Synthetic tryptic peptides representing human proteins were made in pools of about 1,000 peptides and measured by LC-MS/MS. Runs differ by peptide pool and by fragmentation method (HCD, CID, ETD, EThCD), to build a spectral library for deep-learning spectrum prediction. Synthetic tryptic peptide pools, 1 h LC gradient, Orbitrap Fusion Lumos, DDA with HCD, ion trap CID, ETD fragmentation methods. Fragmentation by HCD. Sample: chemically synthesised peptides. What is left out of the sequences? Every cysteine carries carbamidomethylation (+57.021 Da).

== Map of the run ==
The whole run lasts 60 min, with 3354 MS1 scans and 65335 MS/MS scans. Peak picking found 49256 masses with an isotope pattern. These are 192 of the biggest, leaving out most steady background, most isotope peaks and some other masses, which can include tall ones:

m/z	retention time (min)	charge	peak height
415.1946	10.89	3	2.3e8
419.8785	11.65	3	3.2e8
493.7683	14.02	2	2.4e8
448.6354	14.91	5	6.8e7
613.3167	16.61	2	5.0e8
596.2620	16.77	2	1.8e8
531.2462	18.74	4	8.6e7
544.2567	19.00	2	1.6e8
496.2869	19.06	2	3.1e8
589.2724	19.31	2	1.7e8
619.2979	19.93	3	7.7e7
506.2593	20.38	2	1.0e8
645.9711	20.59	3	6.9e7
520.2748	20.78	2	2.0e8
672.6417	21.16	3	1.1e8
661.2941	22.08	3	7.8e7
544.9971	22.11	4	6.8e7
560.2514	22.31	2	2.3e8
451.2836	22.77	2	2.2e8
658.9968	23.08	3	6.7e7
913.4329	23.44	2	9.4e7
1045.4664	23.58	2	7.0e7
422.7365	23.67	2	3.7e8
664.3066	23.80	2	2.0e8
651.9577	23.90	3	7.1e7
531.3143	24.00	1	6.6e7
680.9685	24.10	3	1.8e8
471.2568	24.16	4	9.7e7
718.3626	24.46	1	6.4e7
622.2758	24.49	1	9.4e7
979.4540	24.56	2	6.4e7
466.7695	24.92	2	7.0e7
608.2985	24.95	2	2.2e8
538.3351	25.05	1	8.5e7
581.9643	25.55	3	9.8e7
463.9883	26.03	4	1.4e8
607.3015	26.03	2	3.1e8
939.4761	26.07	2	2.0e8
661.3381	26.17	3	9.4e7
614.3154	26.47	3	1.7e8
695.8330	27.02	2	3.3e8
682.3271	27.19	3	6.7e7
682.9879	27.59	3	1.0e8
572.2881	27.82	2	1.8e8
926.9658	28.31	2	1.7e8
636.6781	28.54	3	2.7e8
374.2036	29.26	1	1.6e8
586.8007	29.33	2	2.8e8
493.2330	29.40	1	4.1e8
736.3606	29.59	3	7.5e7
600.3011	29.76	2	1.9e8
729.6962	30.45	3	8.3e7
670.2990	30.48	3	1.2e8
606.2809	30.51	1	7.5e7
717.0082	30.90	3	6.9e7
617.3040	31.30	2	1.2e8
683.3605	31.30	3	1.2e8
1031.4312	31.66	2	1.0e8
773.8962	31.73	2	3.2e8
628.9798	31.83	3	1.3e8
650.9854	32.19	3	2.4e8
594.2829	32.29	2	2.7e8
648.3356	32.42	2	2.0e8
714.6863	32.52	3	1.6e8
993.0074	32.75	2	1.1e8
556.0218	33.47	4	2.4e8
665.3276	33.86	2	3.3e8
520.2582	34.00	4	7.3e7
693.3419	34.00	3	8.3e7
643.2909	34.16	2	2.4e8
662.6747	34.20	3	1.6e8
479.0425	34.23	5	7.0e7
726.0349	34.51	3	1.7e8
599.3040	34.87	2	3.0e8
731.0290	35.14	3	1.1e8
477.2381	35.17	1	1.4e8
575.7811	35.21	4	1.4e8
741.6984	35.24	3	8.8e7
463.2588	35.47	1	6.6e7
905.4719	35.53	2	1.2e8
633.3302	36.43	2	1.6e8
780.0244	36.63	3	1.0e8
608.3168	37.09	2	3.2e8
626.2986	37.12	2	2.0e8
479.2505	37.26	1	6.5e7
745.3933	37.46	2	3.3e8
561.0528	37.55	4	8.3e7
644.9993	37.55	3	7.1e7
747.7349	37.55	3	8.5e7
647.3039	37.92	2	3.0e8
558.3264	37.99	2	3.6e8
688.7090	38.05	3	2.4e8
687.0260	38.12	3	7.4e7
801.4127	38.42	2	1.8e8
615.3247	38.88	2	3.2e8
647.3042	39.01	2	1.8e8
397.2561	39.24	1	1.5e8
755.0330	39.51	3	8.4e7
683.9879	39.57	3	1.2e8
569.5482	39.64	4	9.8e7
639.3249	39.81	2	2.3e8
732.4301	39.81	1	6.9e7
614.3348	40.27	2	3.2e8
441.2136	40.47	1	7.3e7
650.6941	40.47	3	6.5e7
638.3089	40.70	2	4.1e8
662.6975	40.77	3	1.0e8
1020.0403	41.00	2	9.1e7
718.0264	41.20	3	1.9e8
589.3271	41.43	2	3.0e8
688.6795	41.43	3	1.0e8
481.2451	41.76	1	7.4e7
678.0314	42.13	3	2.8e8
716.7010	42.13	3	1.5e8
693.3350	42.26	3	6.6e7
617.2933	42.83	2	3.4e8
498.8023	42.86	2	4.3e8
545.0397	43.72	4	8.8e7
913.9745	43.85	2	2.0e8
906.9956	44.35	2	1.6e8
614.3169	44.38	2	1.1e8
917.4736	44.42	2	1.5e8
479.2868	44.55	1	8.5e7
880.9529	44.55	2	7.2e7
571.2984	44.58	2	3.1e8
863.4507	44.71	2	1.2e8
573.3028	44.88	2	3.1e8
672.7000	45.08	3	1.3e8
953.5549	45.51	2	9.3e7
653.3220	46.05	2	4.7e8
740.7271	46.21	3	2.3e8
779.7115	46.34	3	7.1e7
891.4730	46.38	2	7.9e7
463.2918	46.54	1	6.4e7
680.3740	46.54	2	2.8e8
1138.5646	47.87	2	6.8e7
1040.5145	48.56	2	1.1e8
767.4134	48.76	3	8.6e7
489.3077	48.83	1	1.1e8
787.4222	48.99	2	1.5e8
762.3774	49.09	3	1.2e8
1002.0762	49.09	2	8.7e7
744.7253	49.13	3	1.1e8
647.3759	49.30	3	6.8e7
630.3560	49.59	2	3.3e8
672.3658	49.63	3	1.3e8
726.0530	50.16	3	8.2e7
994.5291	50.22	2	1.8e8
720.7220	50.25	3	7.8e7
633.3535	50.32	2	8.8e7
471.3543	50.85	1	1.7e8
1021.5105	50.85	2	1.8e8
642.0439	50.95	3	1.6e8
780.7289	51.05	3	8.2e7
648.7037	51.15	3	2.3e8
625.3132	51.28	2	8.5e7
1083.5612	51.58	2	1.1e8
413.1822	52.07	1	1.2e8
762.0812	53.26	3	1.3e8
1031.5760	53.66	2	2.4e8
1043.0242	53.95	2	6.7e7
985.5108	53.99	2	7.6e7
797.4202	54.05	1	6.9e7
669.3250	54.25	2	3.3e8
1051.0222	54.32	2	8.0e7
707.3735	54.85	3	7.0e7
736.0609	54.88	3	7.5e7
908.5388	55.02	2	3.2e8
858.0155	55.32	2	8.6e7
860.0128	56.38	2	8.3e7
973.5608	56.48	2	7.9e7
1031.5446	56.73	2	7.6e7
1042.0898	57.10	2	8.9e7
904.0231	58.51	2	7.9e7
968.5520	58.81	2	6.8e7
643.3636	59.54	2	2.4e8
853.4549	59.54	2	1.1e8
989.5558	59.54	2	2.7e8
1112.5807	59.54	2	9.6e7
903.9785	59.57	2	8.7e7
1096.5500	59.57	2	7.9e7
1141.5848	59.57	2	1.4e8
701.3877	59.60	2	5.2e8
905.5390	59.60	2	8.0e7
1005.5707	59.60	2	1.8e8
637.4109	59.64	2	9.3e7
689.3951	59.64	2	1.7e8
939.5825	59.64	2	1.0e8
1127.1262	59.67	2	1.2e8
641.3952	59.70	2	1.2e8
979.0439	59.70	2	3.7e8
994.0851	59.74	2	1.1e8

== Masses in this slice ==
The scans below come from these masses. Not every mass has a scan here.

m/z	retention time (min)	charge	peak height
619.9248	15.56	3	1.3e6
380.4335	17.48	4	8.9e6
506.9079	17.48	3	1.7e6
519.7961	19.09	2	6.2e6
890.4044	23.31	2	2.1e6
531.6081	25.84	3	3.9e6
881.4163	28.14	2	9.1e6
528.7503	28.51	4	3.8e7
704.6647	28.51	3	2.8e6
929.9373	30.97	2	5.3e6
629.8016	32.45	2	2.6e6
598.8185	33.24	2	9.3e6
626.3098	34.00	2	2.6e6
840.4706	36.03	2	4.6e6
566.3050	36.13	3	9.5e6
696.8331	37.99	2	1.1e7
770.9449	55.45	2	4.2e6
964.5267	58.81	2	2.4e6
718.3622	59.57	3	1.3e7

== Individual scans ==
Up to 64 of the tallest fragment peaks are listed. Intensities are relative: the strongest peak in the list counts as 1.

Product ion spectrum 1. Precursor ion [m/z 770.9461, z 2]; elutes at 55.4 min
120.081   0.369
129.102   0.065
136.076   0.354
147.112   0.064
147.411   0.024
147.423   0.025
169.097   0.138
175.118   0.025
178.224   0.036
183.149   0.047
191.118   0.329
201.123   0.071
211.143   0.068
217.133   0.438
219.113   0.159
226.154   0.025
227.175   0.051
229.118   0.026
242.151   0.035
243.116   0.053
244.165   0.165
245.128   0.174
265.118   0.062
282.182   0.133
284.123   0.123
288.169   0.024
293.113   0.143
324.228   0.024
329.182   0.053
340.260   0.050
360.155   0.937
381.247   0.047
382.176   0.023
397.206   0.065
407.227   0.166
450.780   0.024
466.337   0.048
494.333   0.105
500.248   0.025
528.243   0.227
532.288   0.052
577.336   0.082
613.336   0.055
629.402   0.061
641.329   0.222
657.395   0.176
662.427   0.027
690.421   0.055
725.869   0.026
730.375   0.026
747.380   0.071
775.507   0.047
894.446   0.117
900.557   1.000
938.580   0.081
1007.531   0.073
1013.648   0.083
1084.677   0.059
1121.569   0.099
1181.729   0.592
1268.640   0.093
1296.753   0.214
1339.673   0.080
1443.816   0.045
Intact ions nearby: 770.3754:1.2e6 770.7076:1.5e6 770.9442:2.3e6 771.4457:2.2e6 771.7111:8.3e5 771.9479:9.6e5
Possible identities:
#1 PFDPAIPLLGIYPK [99%]
Explained peaks: {"y8": 900.557, "b3": 360.155, "y11": 1181.729, "a2": 217.133, "imm F": 120.081, "imm Y": 136.076, "b5": 528.243, "b6": 641.329, "y12": 1296.753, "int(PLLGIY)": 657.395, "b2": 245.128, "y3": 407.227, "y2": 244.165, "int(PA)": 169.097, "int(PAI)": 282.182, "int(DPA)": 284.123, "int(PLLGI)": 494.333, "y9": 1013.648, "y5": 577.336, "int(IP)": 211.143, "y1-H2O": 129.102, "int(DPAI)": 397.206, "y1": 147.112, "y10": 1084.677, "a6": 613.336, "y6": 690.421, "int(LL)": 227.175, "int(IP-CO)": 183.149, "int(PLLG)": 381.247, "y13": 1443.816, "y2-H2O": 226.154, "a5": 500.248, "int(IPL)": 324.228, "y8++": 450.780}

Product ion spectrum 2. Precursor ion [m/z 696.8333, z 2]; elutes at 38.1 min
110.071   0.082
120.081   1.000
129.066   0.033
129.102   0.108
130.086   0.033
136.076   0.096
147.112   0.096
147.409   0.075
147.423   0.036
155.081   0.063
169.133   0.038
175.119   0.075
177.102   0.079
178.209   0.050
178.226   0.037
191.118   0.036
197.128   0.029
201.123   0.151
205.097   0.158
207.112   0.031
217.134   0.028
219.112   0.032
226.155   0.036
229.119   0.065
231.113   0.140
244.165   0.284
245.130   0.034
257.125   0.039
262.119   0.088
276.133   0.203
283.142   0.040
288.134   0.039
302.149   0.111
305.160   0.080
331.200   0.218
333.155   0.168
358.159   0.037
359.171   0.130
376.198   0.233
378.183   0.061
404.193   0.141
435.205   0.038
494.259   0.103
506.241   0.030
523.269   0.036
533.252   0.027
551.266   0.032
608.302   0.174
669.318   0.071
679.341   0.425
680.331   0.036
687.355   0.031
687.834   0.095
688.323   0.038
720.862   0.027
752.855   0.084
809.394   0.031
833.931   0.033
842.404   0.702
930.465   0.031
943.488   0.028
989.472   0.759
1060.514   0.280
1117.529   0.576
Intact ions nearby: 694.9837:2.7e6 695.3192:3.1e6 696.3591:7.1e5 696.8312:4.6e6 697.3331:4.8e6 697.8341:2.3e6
Possible identities:
#1 AGFGAFYANYSPK [99%]
Explained peaks: {"imm F": 120.081, "y8": 989.472, "y7": 842.404, "y10": 1117.529, "y6": 679.341, "y2": 244.165, "y9": 1060.514, "a5": 376.198, "y3": 331.200, "b3": 276.133, "y5": 608.302, "b4": 333.155, "int(GF)": 205.097, "b5": 404.193, "y1-H2O": 129.102, "y4": 494.259, "y1": 147.112, "imm Y": 136.076, "prec-H2O++": 687.834, "int(GFG)": 262.119, "a4": 305.160, "int(GF-CO)": 177.102, "prec-NH3++": 688.323, "a6": 523.269, "y2-H2O": 226.155, "int(AF-CO)": 191.118, "b2": 129.066, "y1-NH3": 130.086, "int(AF)": 219.112, "b6": 551.266, "b6-H2O": 533.252}

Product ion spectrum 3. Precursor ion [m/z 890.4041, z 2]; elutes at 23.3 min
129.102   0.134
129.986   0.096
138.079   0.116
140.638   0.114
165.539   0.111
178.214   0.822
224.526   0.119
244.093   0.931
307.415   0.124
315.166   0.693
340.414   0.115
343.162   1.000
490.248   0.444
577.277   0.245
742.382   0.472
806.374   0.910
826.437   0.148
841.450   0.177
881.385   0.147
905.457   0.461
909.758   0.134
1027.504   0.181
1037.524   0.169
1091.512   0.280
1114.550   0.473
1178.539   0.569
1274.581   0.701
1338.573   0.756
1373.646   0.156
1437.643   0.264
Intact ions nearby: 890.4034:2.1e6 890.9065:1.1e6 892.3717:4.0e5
Possible identities:
#1 DAGVVCSGEVGTASPM(ox)AR [99%]
Explained peaks: {"b4": 343.162, "b3": 244.093, "y8": 806.374, "y13": 1338.573, "y13-CH4SO": 1274.581, "a4": 315.166, "y12": 1178.539, "y12-CH4SO": 1114.550, "y8-CH4SO": 742.382, "y9": 905.457, "y4": 490.248, "y11": 1091.512, "y14": 1437.643, "y5": 577.277, "y11-CH4SO": 1027.504, "y9-CH4SO": 841.450, "y14-CH4SO": 1373.646, "prec-H2O++": 881.385}

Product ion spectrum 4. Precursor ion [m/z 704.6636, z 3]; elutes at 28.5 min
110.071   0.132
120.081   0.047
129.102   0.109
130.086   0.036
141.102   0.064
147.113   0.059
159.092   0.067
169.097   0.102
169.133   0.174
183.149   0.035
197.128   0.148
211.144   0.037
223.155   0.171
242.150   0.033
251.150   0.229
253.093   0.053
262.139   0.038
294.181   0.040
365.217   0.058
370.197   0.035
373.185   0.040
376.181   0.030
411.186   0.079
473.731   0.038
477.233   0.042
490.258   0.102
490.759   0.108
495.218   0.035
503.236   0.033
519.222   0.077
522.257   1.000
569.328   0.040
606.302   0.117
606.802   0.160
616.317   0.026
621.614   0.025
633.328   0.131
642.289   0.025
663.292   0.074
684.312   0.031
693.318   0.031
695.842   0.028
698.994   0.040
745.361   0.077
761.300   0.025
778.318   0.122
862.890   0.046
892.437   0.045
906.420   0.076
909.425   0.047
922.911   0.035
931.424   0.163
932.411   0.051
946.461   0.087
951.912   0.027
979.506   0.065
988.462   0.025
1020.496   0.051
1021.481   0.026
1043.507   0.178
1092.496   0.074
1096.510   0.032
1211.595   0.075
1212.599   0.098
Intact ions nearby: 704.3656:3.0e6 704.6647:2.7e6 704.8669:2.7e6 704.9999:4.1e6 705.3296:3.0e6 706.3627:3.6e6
Possible identities:
#1 HLHDLEFQWKDGETNDK [99%]
Explained peaks: {"b2": 251.150, "a2": 223.155, "y15++": 931.424, "imm H": 110.071, "y7": 778.318, "y1-H2O": 129.102, "b6": 745.361, "y8": 906.420, "y6": 663.292, "y9": 1092.496, "imm W": 159.092, "y1": 147.113, "b8": 1020.496, "imm F": 120.081, "y14++": 862.890, "b7": 892.437, "y4": 477.233, "b6++": 373.185, "prec-NH3+++": 698.994, "y2": 262.139, "y1-NH3": 130.086, "b3-H2O": 370.197, "int(HDLE)": 495.218, "y15-NH3++": 922.911, "b4": 503.236, "y11++": 684.312, "y3": 376.181, "b5": 616.317, "y7-NH3": 761.300}

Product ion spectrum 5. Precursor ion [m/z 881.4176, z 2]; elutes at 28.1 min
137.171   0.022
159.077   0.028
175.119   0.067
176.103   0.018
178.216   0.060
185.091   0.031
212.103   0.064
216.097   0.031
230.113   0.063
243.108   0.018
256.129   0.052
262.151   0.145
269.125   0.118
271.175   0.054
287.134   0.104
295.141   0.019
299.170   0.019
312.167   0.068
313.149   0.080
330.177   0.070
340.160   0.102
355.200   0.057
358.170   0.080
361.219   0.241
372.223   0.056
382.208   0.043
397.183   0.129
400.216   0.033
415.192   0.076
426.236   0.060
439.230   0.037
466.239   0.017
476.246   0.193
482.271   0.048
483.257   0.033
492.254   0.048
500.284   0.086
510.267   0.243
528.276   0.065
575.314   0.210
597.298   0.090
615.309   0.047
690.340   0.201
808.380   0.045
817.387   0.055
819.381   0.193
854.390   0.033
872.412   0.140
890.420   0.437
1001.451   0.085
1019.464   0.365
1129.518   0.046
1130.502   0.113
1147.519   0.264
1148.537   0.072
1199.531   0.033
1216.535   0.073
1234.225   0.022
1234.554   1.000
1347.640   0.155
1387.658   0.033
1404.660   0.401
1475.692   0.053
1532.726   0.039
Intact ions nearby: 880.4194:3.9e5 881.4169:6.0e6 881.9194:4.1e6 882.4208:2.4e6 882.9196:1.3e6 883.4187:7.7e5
Possible identities:
#1 QTGAGLSQEAEDVDVSR [99%]
Explained peaks: {"y11": 1234.554, "y8": 890.420, "y13": 1404.660, "y9": 1019.464, "y10": 1147.519, "b6-H2O": 510.267, "y3": 361.219, "y5": 575.314, "y6": 690.340, "y7": 819.381, "y4": 476.246, "y12": 1347.640, "y2": 262.151, "b9": 872.412, "b5-H2O": 397.183, "b3-H2O": 269.125, "y10-NH3": 1130.502, "b3": 287.134, "b4-H2O": 340.160, "b7-H2O": 597.298, "a6": 500.284, "y9-H2O": 1001.451, "b4": 358.170, "b5": 415.192, "y11-H2O": 1216.535, "y10 13C": 1148.537, "a4": 330.177, "y1": 175.119, "b6": 528.276, "b2-H2O": 212.103, "b2": 230.113, "y16++": 817.387, "y14": 1475.692, "b7": 615.309, "y10-H2O": 1129.518, "y16-H2O++": 808.380, "y15": 1532.726, "int(SQ)": 216.097, "int(TG)": 159.077, "int(GAGL)": 299.170}

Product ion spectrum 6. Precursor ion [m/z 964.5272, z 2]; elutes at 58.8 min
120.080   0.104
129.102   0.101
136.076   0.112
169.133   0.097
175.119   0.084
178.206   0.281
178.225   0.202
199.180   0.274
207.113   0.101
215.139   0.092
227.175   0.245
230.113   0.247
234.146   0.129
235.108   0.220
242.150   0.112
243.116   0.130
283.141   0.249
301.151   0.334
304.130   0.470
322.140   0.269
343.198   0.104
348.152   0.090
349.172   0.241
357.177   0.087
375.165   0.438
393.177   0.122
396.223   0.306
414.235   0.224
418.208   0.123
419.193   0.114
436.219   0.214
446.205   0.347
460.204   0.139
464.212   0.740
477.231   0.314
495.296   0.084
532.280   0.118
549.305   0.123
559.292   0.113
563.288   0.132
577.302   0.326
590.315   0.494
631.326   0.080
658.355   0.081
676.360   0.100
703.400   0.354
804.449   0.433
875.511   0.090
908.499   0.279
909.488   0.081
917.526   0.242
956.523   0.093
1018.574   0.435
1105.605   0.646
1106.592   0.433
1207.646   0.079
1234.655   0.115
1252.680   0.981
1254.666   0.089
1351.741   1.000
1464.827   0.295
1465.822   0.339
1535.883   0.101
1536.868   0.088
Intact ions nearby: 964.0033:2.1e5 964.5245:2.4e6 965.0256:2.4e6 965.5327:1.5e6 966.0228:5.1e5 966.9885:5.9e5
Possible identities:
#1 AYSAAIVFSTLTLLQDSK [99%]
Explained peaks: {"y12": 1351.741, "y11": 1252.680, "b5": 464.212, "y10": 1105.605, "y5": 590.315, "b3-H2O": 304.130, "b4-H2O": 375.165, "y9": 1018.574, "b11-H2O": 1106.592, "y7": 804.449, "y6": 703.400, "b5-H2O": 446.205, "y13 13C": 1465.822, "b6": 577.302, "y4": 477.231, "y13": 1464.827, "int(LL-CO)": 199.180, "b3": 322.140, "int(SAA)": 230.113, "int(LL)": 227.175, "y8": 917.526, "y3": 349.172, "b2": 235.108, "a5": 436.219, "y4-NH3": 460.204, "y2": 234.146, "a6": 549.305, "b4": 393.177, "y11-H2O": 1234.655, "b6-H2O": 559.292, "imm Y": 136.076, "int(LQ)": 242.150, "int(SAAI)": 343.198, "imm F": 120.080, "y1-H2O": 129.102, "y14": 1535.883, "a2": 207.113, "b7": 676.360, "int(TL)": 215.139, "y14 13C": 1536.868, "int(LQD)": 357.177, "b7-H2O": 658.355, "b12-H2O": 1207.646}

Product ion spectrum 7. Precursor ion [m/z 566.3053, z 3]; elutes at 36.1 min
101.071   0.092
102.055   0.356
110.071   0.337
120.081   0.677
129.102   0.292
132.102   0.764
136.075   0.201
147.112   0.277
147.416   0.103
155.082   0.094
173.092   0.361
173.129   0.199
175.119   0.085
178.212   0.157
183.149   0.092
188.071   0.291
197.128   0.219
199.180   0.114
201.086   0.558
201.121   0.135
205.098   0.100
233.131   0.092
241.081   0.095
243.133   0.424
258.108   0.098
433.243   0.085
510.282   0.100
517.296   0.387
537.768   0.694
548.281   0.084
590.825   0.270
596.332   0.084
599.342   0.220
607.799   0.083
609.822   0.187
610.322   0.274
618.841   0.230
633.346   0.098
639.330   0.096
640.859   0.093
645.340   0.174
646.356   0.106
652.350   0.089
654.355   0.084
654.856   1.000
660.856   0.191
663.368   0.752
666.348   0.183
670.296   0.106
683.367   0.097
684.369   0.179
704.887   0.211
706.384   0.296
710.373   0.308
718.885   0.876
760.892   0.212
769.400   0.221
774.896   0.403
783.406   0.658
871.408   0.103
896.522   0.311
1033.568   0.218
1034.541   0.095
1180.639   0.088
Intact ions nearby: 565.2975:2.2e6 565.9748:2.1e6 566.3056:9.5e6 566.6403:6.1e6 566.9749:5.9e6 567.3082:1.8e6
Possible identities:
#1 AELNKQIVHFQQEL [99%]
Explained peaks: {"b11++": 654.856, "b12++": 718.885, "y1": 132.102, "imm F": 120.081, "b13++": 783.406, "b2": 201.086, "y2-H2O": 243.133, "b13-NH3++": 774.896, "b9++": 517.296, "a2": 173.092, "imm E": 102.055, "imm H": 110.071, "b8": 896.522, "b12-NH3++": 710.373, "b10++": 590.825, "b9": 1033.568, "b6-H2O": 666.348, "b6": 684.369, "int(QE)": 258.108, "y11-H2O++": 683.367, "imm Q": 101.071, "b10": 1180.639}

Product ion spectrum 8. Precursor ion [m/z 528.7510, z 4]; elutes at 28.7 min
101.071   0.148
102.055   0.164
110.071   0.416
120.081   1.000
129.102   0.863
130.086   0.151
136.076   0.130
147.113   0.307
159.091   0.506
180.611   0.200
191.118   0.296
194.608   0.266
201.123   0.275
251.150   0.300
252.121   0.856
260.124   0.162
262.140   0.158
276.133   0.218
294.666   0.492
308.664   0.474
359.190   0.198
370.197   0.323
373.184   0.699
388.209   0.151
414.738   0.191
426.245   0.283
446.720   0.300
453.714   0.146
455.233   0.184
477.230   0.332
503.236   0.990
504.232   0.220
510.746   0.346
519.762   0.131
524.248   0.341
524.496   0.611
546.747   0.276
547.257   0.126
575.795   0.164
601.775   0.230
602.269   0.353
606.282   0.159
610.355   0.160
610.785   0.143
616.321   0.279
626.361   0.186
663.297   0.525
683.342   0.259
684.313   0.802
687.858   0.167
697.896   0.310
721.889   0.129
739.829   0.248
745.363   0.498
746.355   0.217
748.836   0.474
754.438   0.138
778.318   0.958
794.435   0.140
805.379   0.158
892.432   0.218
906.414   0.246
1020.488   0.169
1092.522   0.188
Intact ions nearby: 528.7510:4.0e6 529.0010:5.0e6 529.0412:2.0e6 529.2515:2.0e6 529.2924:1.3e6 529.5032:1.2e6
Same neutral mass as scan 4, at another charge and at about the same time. The peaks in common include that scan's b8, y1, y2, y4, y6, y7, y8 and y11++.
Possible identities:
#1 HLHDLEFQWKDGETNDK [99%]
Explained peaks: {"imm F": 120.081, "b4": 503.236, "y7": 778.318, "y1-H2O": 129.102, "b4++": 252.121, "y11++": 684.313, "b6++": 373.184, "prec-NH3++++": 524.496, "y6": 663.297, "imm W": 159.091, "b6": 745.363, "y12++": 748.836, "b5++": 308.664, "imm H": 110.071, "y10-NH3++": 602.269, "b8++": 510.746, "prec-H2O++++": 524.248, "y4": 477.230, "b3-H2O": 370.197, "y1": 147.113, "b2": 251.150, "b7++": 446.720, "b5": 616.321, "y9++": 546.747, "b3++": 194.608, "y12-H2O++": 739.829, "y8": 906.414, "y10-H2O++": 601.775, "b4 13C": 504.232, "int(FQ)": 276.133, "b7": 892.432, "b6 13C": 746.355, "b8": 1020.488, "imm E": 102.055, "y2": 262.140, "y13++": 805.379, "y1-NH3": 130.086, "b3": 388.209, "imm Q": 101.071, "y8++": 453.714, "y10++": 610.785, "y9++ 13C": 547.257}

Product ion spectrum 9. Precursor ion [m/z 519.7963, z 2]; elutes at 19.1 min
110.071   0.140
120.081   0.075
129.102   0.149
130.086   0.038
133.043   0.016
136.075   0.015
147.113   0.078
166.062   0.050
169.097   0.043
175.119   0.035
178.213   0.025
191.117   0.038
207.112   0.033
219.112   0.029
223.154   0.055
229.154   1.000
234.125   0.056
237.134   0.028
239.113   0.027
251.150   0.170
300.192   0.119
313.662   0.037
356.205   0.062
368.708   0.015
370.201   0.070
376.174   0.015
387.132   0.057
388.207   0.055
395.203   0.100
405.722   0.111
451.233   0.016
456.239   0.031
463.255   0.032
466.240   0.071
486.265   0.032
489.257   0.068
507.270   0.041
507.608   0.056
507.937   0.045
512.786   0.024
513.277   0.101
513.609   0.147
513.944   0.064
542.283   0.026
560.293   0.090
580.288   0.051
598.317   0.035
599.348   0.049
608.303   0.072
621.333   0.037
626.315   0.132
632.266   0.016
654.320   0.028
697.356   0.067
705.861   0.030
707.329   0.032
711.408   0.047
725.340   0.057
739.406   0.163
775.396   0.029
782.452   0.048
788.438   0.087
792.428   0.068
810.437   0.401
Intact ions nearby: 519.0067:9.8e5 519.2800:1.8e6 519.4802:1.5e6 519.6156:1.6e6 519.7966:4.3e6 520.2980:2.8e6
Possible identities:
#1 LHHTHIAPL [99%]
Explained peaks: {"y2": 229.154, "b7": 810.437, "b2": 251.150, "b6": 739.406, "imm H": 110.071, "b5": 626.315, "y3": 300.192, "b7++": 405.722, "y7": 788.438, "b5-H2O": 608.303, "b6++": 370.201, "b4": 489.257, "b7-H2O": 792.428, "b3": 388.207, "a2": 223.154, "a7": 782.452, "a6": 711.408, "int(AP)": 169.097, "b5++": 313.662, "a5": 598.317, "y8++": 463.255, "int(HT)": 239.113, "int(HHT)": 376.174}

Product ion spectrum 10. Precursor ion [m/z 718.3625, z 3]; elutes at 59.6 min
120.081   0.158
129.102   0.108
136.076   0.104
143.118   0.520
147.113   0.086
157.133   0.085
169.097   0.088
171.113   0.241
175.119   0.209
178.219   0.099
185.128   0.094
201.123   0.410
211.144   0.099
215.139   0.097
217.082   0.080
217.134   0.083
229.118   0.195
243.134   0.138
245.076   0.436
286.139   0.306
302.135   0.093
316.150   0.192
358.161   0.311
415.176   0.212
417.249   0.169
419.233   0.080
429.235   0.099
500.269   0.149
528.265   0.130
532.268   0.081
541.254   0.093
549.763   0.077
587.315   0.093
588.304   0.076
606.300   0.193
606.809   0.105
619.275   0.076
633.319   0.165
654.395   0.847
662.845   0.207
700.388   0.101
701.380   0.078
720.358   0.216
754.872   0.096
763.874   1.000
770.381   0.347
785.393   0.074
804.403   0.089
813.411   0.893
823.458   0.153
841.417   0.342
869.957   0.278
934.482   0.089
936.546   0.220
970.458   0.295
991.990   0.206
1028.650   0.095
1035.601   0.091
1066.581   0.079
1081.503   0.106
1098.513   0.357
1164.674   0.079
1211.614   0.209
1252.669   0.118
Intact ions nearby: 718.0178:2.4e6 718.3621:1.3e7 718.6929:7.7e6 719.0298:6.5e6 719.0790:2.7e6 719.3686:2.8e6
Possible identities:
#1 GLDELVSDLLQEAHTDLER [99%]
Explained peaks: {"y13++": 763.874, "y14++": 813.411, "a2": 143.118, "int(DE)": 245.076, "int(LD-CO)": 201.123, "y9": 1098.513, "y6": 770.381, "y7": 841.417, "int(LDE)": 358.161, "b3": 286.139, "y8": 970.458, "y15++": 869.957, "b2": 171.113, "y12++": 720.358, "b4": 415.176, "y1": 175.119, "y10": 1211.614, "y11++": 662.845, "y17++": 991.990, "int(LD)": 229.118, "y10++": 606.300, "int(SDL)": 316.150, "y3": 417.249, "y5": 633.319, "a5": 500.269, "int(EL)": 243.134, "b5": 528.265, "y9-NH3": 1081.503, "y10++ 13C": 606.809, "int(ELVS)": 429.235, "int(EL-CO)": 215.139, "y13-H2O++": 754.872, "y9-NH3++": 541.254, "int(VSD)": 302.135, "y16++": 934.482, "y14-H2O++": 804.403, "y4": 532.268, "int(TD)": 217.082, "y9++": 549.763}

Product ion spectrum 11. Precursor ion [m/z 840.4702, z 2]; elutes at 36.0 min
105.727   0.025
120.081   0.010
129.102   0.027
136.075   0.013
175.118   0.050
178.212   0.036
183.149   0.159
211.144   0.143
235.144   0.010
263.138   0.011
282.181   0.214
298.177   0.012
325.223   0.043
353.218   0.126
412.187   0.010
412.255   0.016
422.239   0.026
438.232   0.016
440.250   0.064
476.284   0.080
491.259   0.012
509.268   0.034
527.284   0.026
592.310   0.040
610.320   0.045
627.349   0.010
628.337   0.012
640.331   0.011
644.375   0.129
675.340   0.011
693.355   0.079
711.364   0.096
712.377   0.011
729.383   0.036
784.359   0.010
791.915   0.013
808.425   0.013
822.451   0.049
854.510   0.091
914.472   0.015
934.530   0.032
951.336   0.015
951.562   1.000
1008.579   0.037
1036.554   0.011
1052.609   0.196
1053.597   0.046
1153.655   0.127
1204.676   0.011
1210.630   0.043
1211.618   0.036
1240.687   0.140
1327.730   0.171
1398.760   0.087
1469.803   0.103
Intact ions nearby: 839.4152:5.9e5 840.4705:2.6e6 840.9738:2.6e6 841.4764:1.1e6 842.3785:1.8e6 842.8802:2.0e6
Possible identities:
#1 PLAASSTTPPLPSSVVR [99%]
Explained peaks: {"y9": 951.562, "b3": 282.181, "y10": 1052.609, "y13": 1327.730, "a2": 183.149, "b2": 211.144, "y12": 1240.687, "y6": 644.375, "y11": 1153.655, "b4": 353.218, "y15": 1469.803, "b8-H2O": 711.364, "y8": 854.510, "y14": 1398.760, "y9++": 476.284, "b5": 440.250, "y1": 175.118, "y10 13C": 1053.597, "b7-H2O": 610.320, "a4": 325.223, "b8": 729.383, "b6-H2O": 509.268, "y9-NH3": 934.530, "b5-H2O": 422.239, "b6": 527.284, "a5": 412.255, "b9-H2O": 808.425, "b7": 628.337, "int(LPS)": 298.177, "b8-H2O 13C": 712.377, "y6-NH3": 627.349}

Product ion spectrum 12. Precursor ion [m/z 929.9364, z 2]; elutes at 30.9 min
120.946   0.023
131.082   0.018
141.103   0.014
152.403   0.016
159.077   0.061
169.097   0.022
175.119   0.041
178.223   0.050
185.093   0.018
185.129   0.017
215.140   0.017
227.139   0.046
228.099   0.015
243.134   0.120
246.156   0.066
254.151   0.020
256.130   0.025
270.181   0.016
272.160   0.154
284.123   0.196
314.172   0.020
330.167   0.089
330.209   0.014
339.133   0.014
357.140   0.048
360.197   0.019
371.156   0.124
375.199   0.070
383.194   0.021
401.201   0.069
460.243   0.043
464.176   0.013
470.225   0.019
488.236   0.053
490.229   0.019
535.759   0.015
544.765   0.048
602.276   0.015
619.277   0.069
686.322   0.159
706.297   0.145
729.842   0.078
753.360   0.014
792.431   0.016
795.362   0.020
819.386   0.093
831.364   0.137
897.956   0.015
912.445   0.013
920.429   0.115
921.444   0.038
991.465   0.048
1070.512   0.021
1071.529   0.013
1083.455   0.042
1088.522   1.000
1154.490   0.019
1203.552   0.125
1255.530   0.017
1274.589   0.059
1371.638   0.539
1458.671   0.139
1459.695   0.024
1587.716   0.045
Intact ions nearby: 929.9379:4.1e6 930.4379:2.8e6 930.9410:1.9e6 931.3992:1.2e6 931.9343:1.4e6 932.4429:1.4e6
Possible identities:
#1 ALESSPADPATLSEDEAR [99%]
Explained peaks: {"y10": 1088.522, "y13": 1371.638, "int(PAD)": 284.123, "y13++": 686.322, "y6": 706.297, "y14": 1458.671, "y11": 1203.552, "int(SPAD)": 371.156, "int(LE)": 243.134, "y8": 920.429, "y7": 819.386, "int(LES)": 330.167, "y14++": 729.842, "y3": 375.199, "b4": 401.201, "y5": 619.277, "y2": 246.156, "y12": 1274.589, "b5": 488.236, "y9": 991.465, "y10++": 544.765, "a5": 460.243, "y1": 175.119, "y8 13C": 921.444, "int(SPA)": 256.130, "y14 13C": 1459.695, "int(PA)": 169.097, "y10-H2O": 1070.512, "b4-H2O": 383.194, "b3": 314.172, "b5-H2O": 470.225, "y4": 490.229, "int(SP)": 185.093, "int(TL)": 215.140, "b2": 185.129, "y11++": 602.276, "y10-H2O++": 535.759, "int(PA-CO)": 141.103, "y10-H2O 13C": 1071.529}

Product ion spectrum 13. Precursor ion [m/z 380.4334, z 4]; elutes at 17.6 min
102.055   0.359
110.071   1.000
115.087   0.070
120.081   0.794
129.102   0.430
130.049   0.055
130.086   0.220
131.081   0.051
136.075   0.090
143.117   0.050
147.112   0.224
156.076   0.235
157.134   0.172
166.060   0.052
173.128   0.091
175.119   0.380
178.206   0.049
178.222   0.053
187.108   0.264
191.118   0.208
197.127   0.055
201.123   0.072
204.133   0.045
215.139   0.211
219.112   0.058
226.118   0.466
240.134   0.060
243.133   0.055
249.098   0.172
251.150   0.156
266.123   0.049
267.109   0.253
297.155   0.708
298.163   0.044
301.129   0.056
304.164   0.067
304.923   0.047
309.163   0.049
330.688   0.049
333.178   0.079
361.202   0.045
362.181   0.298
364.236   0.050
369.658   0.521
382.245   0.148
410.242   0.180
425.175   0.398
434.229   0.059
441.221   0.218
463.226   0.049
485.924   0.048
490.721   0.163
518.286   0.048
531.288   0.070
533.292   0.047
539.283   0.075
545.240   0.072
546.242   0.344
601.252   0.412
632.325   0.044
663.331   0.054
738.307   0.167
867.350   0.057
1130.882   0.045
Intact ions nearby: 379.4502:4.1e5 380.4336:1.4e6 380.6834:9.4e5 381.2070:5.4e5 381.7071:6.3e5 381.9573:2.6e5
Possible identities:
#1 PQALELEHCHER [99%]
Explained peaks: {"imm H": 110.071, "b3": 297.155, "y5++": 369.658, "b2": 226.118, "y4": 601.252, "y6-H2O++": 425.175, "y1": 175.119, "imm E": 102.055, "y8-H2O++": 546.242, "int(EH)": 267.109, "y3": 441.221, "int(LE-CO)": 215.139, "b4": 410.242, "int(EH-H2O)": 249.098, "y5": 738.307, "y7++": 490.721, "a4": 382.245, "b5": 539.283, "y2": 304.164, "y6": 867.350, "y4++": 301.129, "int(LE)": 243.133, "b3 13C": 298.163}

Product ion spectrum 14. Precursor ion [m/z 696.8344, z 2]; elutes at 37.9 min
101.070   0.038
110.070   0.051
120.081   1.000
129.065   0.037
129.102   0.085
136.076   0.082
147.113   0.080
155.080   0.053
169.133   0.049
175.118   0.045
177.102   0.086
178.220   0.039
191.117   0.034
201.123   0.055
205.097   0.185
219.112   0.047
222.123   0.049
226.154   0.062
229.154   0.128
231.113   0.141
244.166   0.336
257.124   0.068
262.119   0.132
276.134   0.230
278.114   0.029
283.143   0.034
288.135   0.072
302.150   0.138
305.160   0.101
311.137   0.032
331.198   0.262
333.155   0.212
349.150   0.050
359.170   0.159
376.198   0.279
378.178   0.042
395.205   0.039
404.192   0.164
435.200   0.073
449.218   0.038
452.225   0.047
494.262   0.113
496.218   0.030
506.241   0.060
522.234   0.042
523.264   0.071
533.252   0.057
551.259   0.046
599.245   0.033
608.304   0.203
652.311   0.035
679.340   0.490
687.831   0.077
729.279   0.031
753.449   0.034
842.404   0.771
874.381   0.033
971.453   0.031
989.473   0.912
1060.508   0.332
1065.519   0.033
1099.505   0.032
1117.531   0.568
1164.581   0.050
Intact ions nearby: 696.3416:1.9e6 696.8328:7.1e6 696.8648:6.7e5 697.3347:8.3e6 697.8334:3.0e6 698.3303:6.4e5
Same precursor as scan 2 and at about the same time. Recurring here: scan 2's y3, y4, y5, y6, y7, y8, y9 and y10.
Possible identities:
#1 AGFGAFYANYSPK [99%]
Explained peaks: {"imm F": 120.081, "y8": 989.473, "y7": 842.404, "y10": 1117.531, "y6": 679.340, "y2": 244.166, "y9": 1060.508, "a5": 376.198, "y3": 331.198, "b3": 276.134, "b4": 333.155, "y5": 608.304, "int(GF)": 205.097, "b5": 404.192, "int(GFG)": 262.119, "y4": 494.262, "a4": 305.160, "int(GF-CO)": 177.102, "y1-H2O": 129.102, "imm Y": 136.076, "y1": 147.113, "prec-H2O++": 687.831, "a6": 523.264, "y2-H2O": 226.154, "b6-H2O": 533.252, "int(YAN)": 349.150, "int(AF)": 219.112, "b6": 551.259, "a2": 101.070, "b2": 129.065, "y12-H2O++": 652.311, "int(AF-CO)": 191.117, "int(FY-CO)": 283.143, "int(FY)": 311.137, "y8-H2O": 971.453, "int(FYAN)": 496.218, "int(NY)": 278.114}

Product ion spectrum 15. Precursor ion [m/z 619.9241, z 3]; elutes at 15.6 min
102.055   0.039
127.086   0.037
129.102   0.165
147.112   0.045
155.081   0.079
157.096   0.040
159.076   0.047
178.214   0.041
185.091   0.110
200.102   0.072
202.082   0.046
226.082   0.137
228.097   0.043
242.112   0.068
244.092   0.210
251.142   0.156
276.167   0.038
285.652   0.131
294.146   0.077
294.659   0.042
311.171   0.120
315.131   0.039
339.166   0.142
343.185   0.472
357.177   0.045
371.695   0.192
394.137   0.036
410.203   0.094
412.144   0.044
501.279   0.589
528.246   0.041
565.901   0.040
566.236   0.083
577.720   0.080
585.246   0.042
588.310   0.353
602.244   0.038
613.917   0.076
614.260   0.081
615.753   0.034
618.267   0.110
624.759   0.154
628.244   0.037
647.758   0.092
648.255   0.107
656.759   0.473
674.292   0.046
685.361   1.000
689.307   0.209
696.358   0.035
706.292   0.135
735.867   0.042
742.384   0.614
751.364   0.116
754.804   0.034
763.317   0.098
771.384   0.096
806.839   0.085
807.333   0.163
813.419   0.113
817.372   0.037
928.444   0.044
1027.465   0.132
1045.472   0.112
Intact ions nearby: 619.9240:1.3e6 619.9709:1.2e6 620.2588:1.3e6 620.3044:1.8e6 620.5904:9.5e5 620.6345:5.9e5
Possible identities:
#1 SGTSNVGTSGDHDDSFM(ox)K [99%]
Explained peaks: {"y12++": 656.759, "y1-H2O": 129.102, "y15++ 13C": 807.333, "y12-CH4SO++": 624.759, "y13++": 706.292, "y12-NH3++": 648.255, "y14++": 763.317, "y12-H2O++": 647.758, "y15++": 806.839, "prec-NH3+++": 614.260, "y10++": 577.720, "y2": 294.146, "prec-H2O+++": 613.917, "y13-CH4SO++": 674.292, "y1": 147.112, "b3-H2O": 228.097, "b7-H2O": 585.246, "y4": 528.246, "b4-H2O": 315.131, "y11++": 628.244, "y14-NH3++": 754.804}

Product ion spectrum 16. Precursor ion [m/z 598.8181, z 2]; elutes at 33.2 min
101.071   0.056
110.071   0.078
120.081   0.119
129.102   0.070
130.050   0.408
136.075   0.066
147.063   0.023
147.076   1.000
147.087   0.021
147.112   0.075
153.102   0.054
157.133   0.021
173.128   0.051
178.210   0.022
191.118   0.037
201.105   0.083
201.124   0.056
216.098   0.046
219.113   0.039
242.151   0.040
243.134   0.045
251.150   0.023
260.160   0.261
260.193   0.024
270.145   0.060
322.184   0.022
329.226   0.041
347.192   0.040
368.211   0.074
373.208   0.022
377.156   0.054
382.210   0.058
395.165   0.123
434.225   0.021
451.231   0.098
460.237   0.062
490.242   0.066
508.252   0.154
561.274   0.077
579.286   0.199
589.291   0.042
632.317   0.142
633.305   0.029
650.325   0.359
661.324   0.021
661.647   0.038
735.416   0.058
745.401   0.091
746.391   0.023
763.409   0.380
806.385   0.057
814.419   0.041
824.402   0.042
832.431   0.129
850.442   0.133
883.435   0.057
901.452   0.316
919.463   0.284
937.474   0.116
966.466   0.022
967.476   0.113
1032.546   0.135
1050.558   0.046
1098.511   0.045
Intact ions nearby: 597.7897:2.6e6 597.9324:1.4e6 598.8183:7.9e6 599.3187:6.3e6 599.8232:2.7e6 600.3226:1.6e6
Possible identities:
#1 EQHLAALSSLQ [99%]
Explained peaks: {"y1": 147.076, "y1-NH3": 130.050, "b7": 763.409, "b6": 650.325, "b9-H2O": 919.463, "y2": 260.160, "b5": 579.286, "b4": 508.252, "b6-H2O": 632.317, "b10-H2O": 1032.546, "b8": 850.442, "b8-H2O": 832.431, "b3": 395.165, "b9": 937.474, "b7-H2O": 745.401, "imm H": 110.071, "b5-H2O": 561.274, "b4-H2O": 490.242, "b9-H2O++": 460.237, "a7": 735.416, "b7++": 382.210, "imm Q": 101.071, "int(LS)": 201.124, "b3-H2O": 377.156, "int(LS-CO)": 173.128, "b10": 1050.558, "y2-NH3": 243.134, "y2-H2O": 242.151, "y3": 347.192, "int(HL)": 251.150, "int(HLA)": 322.184, "y4": 434.225}

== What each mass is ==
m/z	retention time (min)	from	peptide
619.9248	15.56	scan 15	SGTSNVGTSGDHDDSFM(ox)K
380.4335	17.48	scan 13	PQALELEHCHER
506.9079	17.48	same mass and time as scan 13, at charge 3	PQALELEHCHER
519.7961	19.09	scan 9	LHHTHIAPL
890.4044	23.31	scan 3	DAGVVCSGEVGTASPM(ox)AR
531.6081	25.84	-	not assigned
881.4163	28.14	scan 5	QTGAGLSQEAEDVDVSR
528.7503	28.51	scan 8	HLHDLEFQWKDGETNDK
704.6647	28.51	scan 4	HLHDLEFQWKDGETNDK
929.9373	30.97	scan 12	ALESSPADPATLSEDEAR
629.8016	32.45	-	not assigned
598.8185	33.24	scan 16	EQHLAALSSLQ
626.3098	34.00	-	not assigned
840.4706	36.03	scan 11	PLAASSTTPPLPSSVVR
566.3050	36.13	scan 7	AELNKQIVHFQQEL
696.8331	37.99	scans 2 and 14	AGFGAFYANYSPK
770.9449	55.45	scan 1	PFDPAIPLLGIYPK
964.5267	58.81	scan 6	AYSAAIVFSTLTLLQDSK
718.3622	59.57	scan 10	GLDELVSDLLQEAHTDLER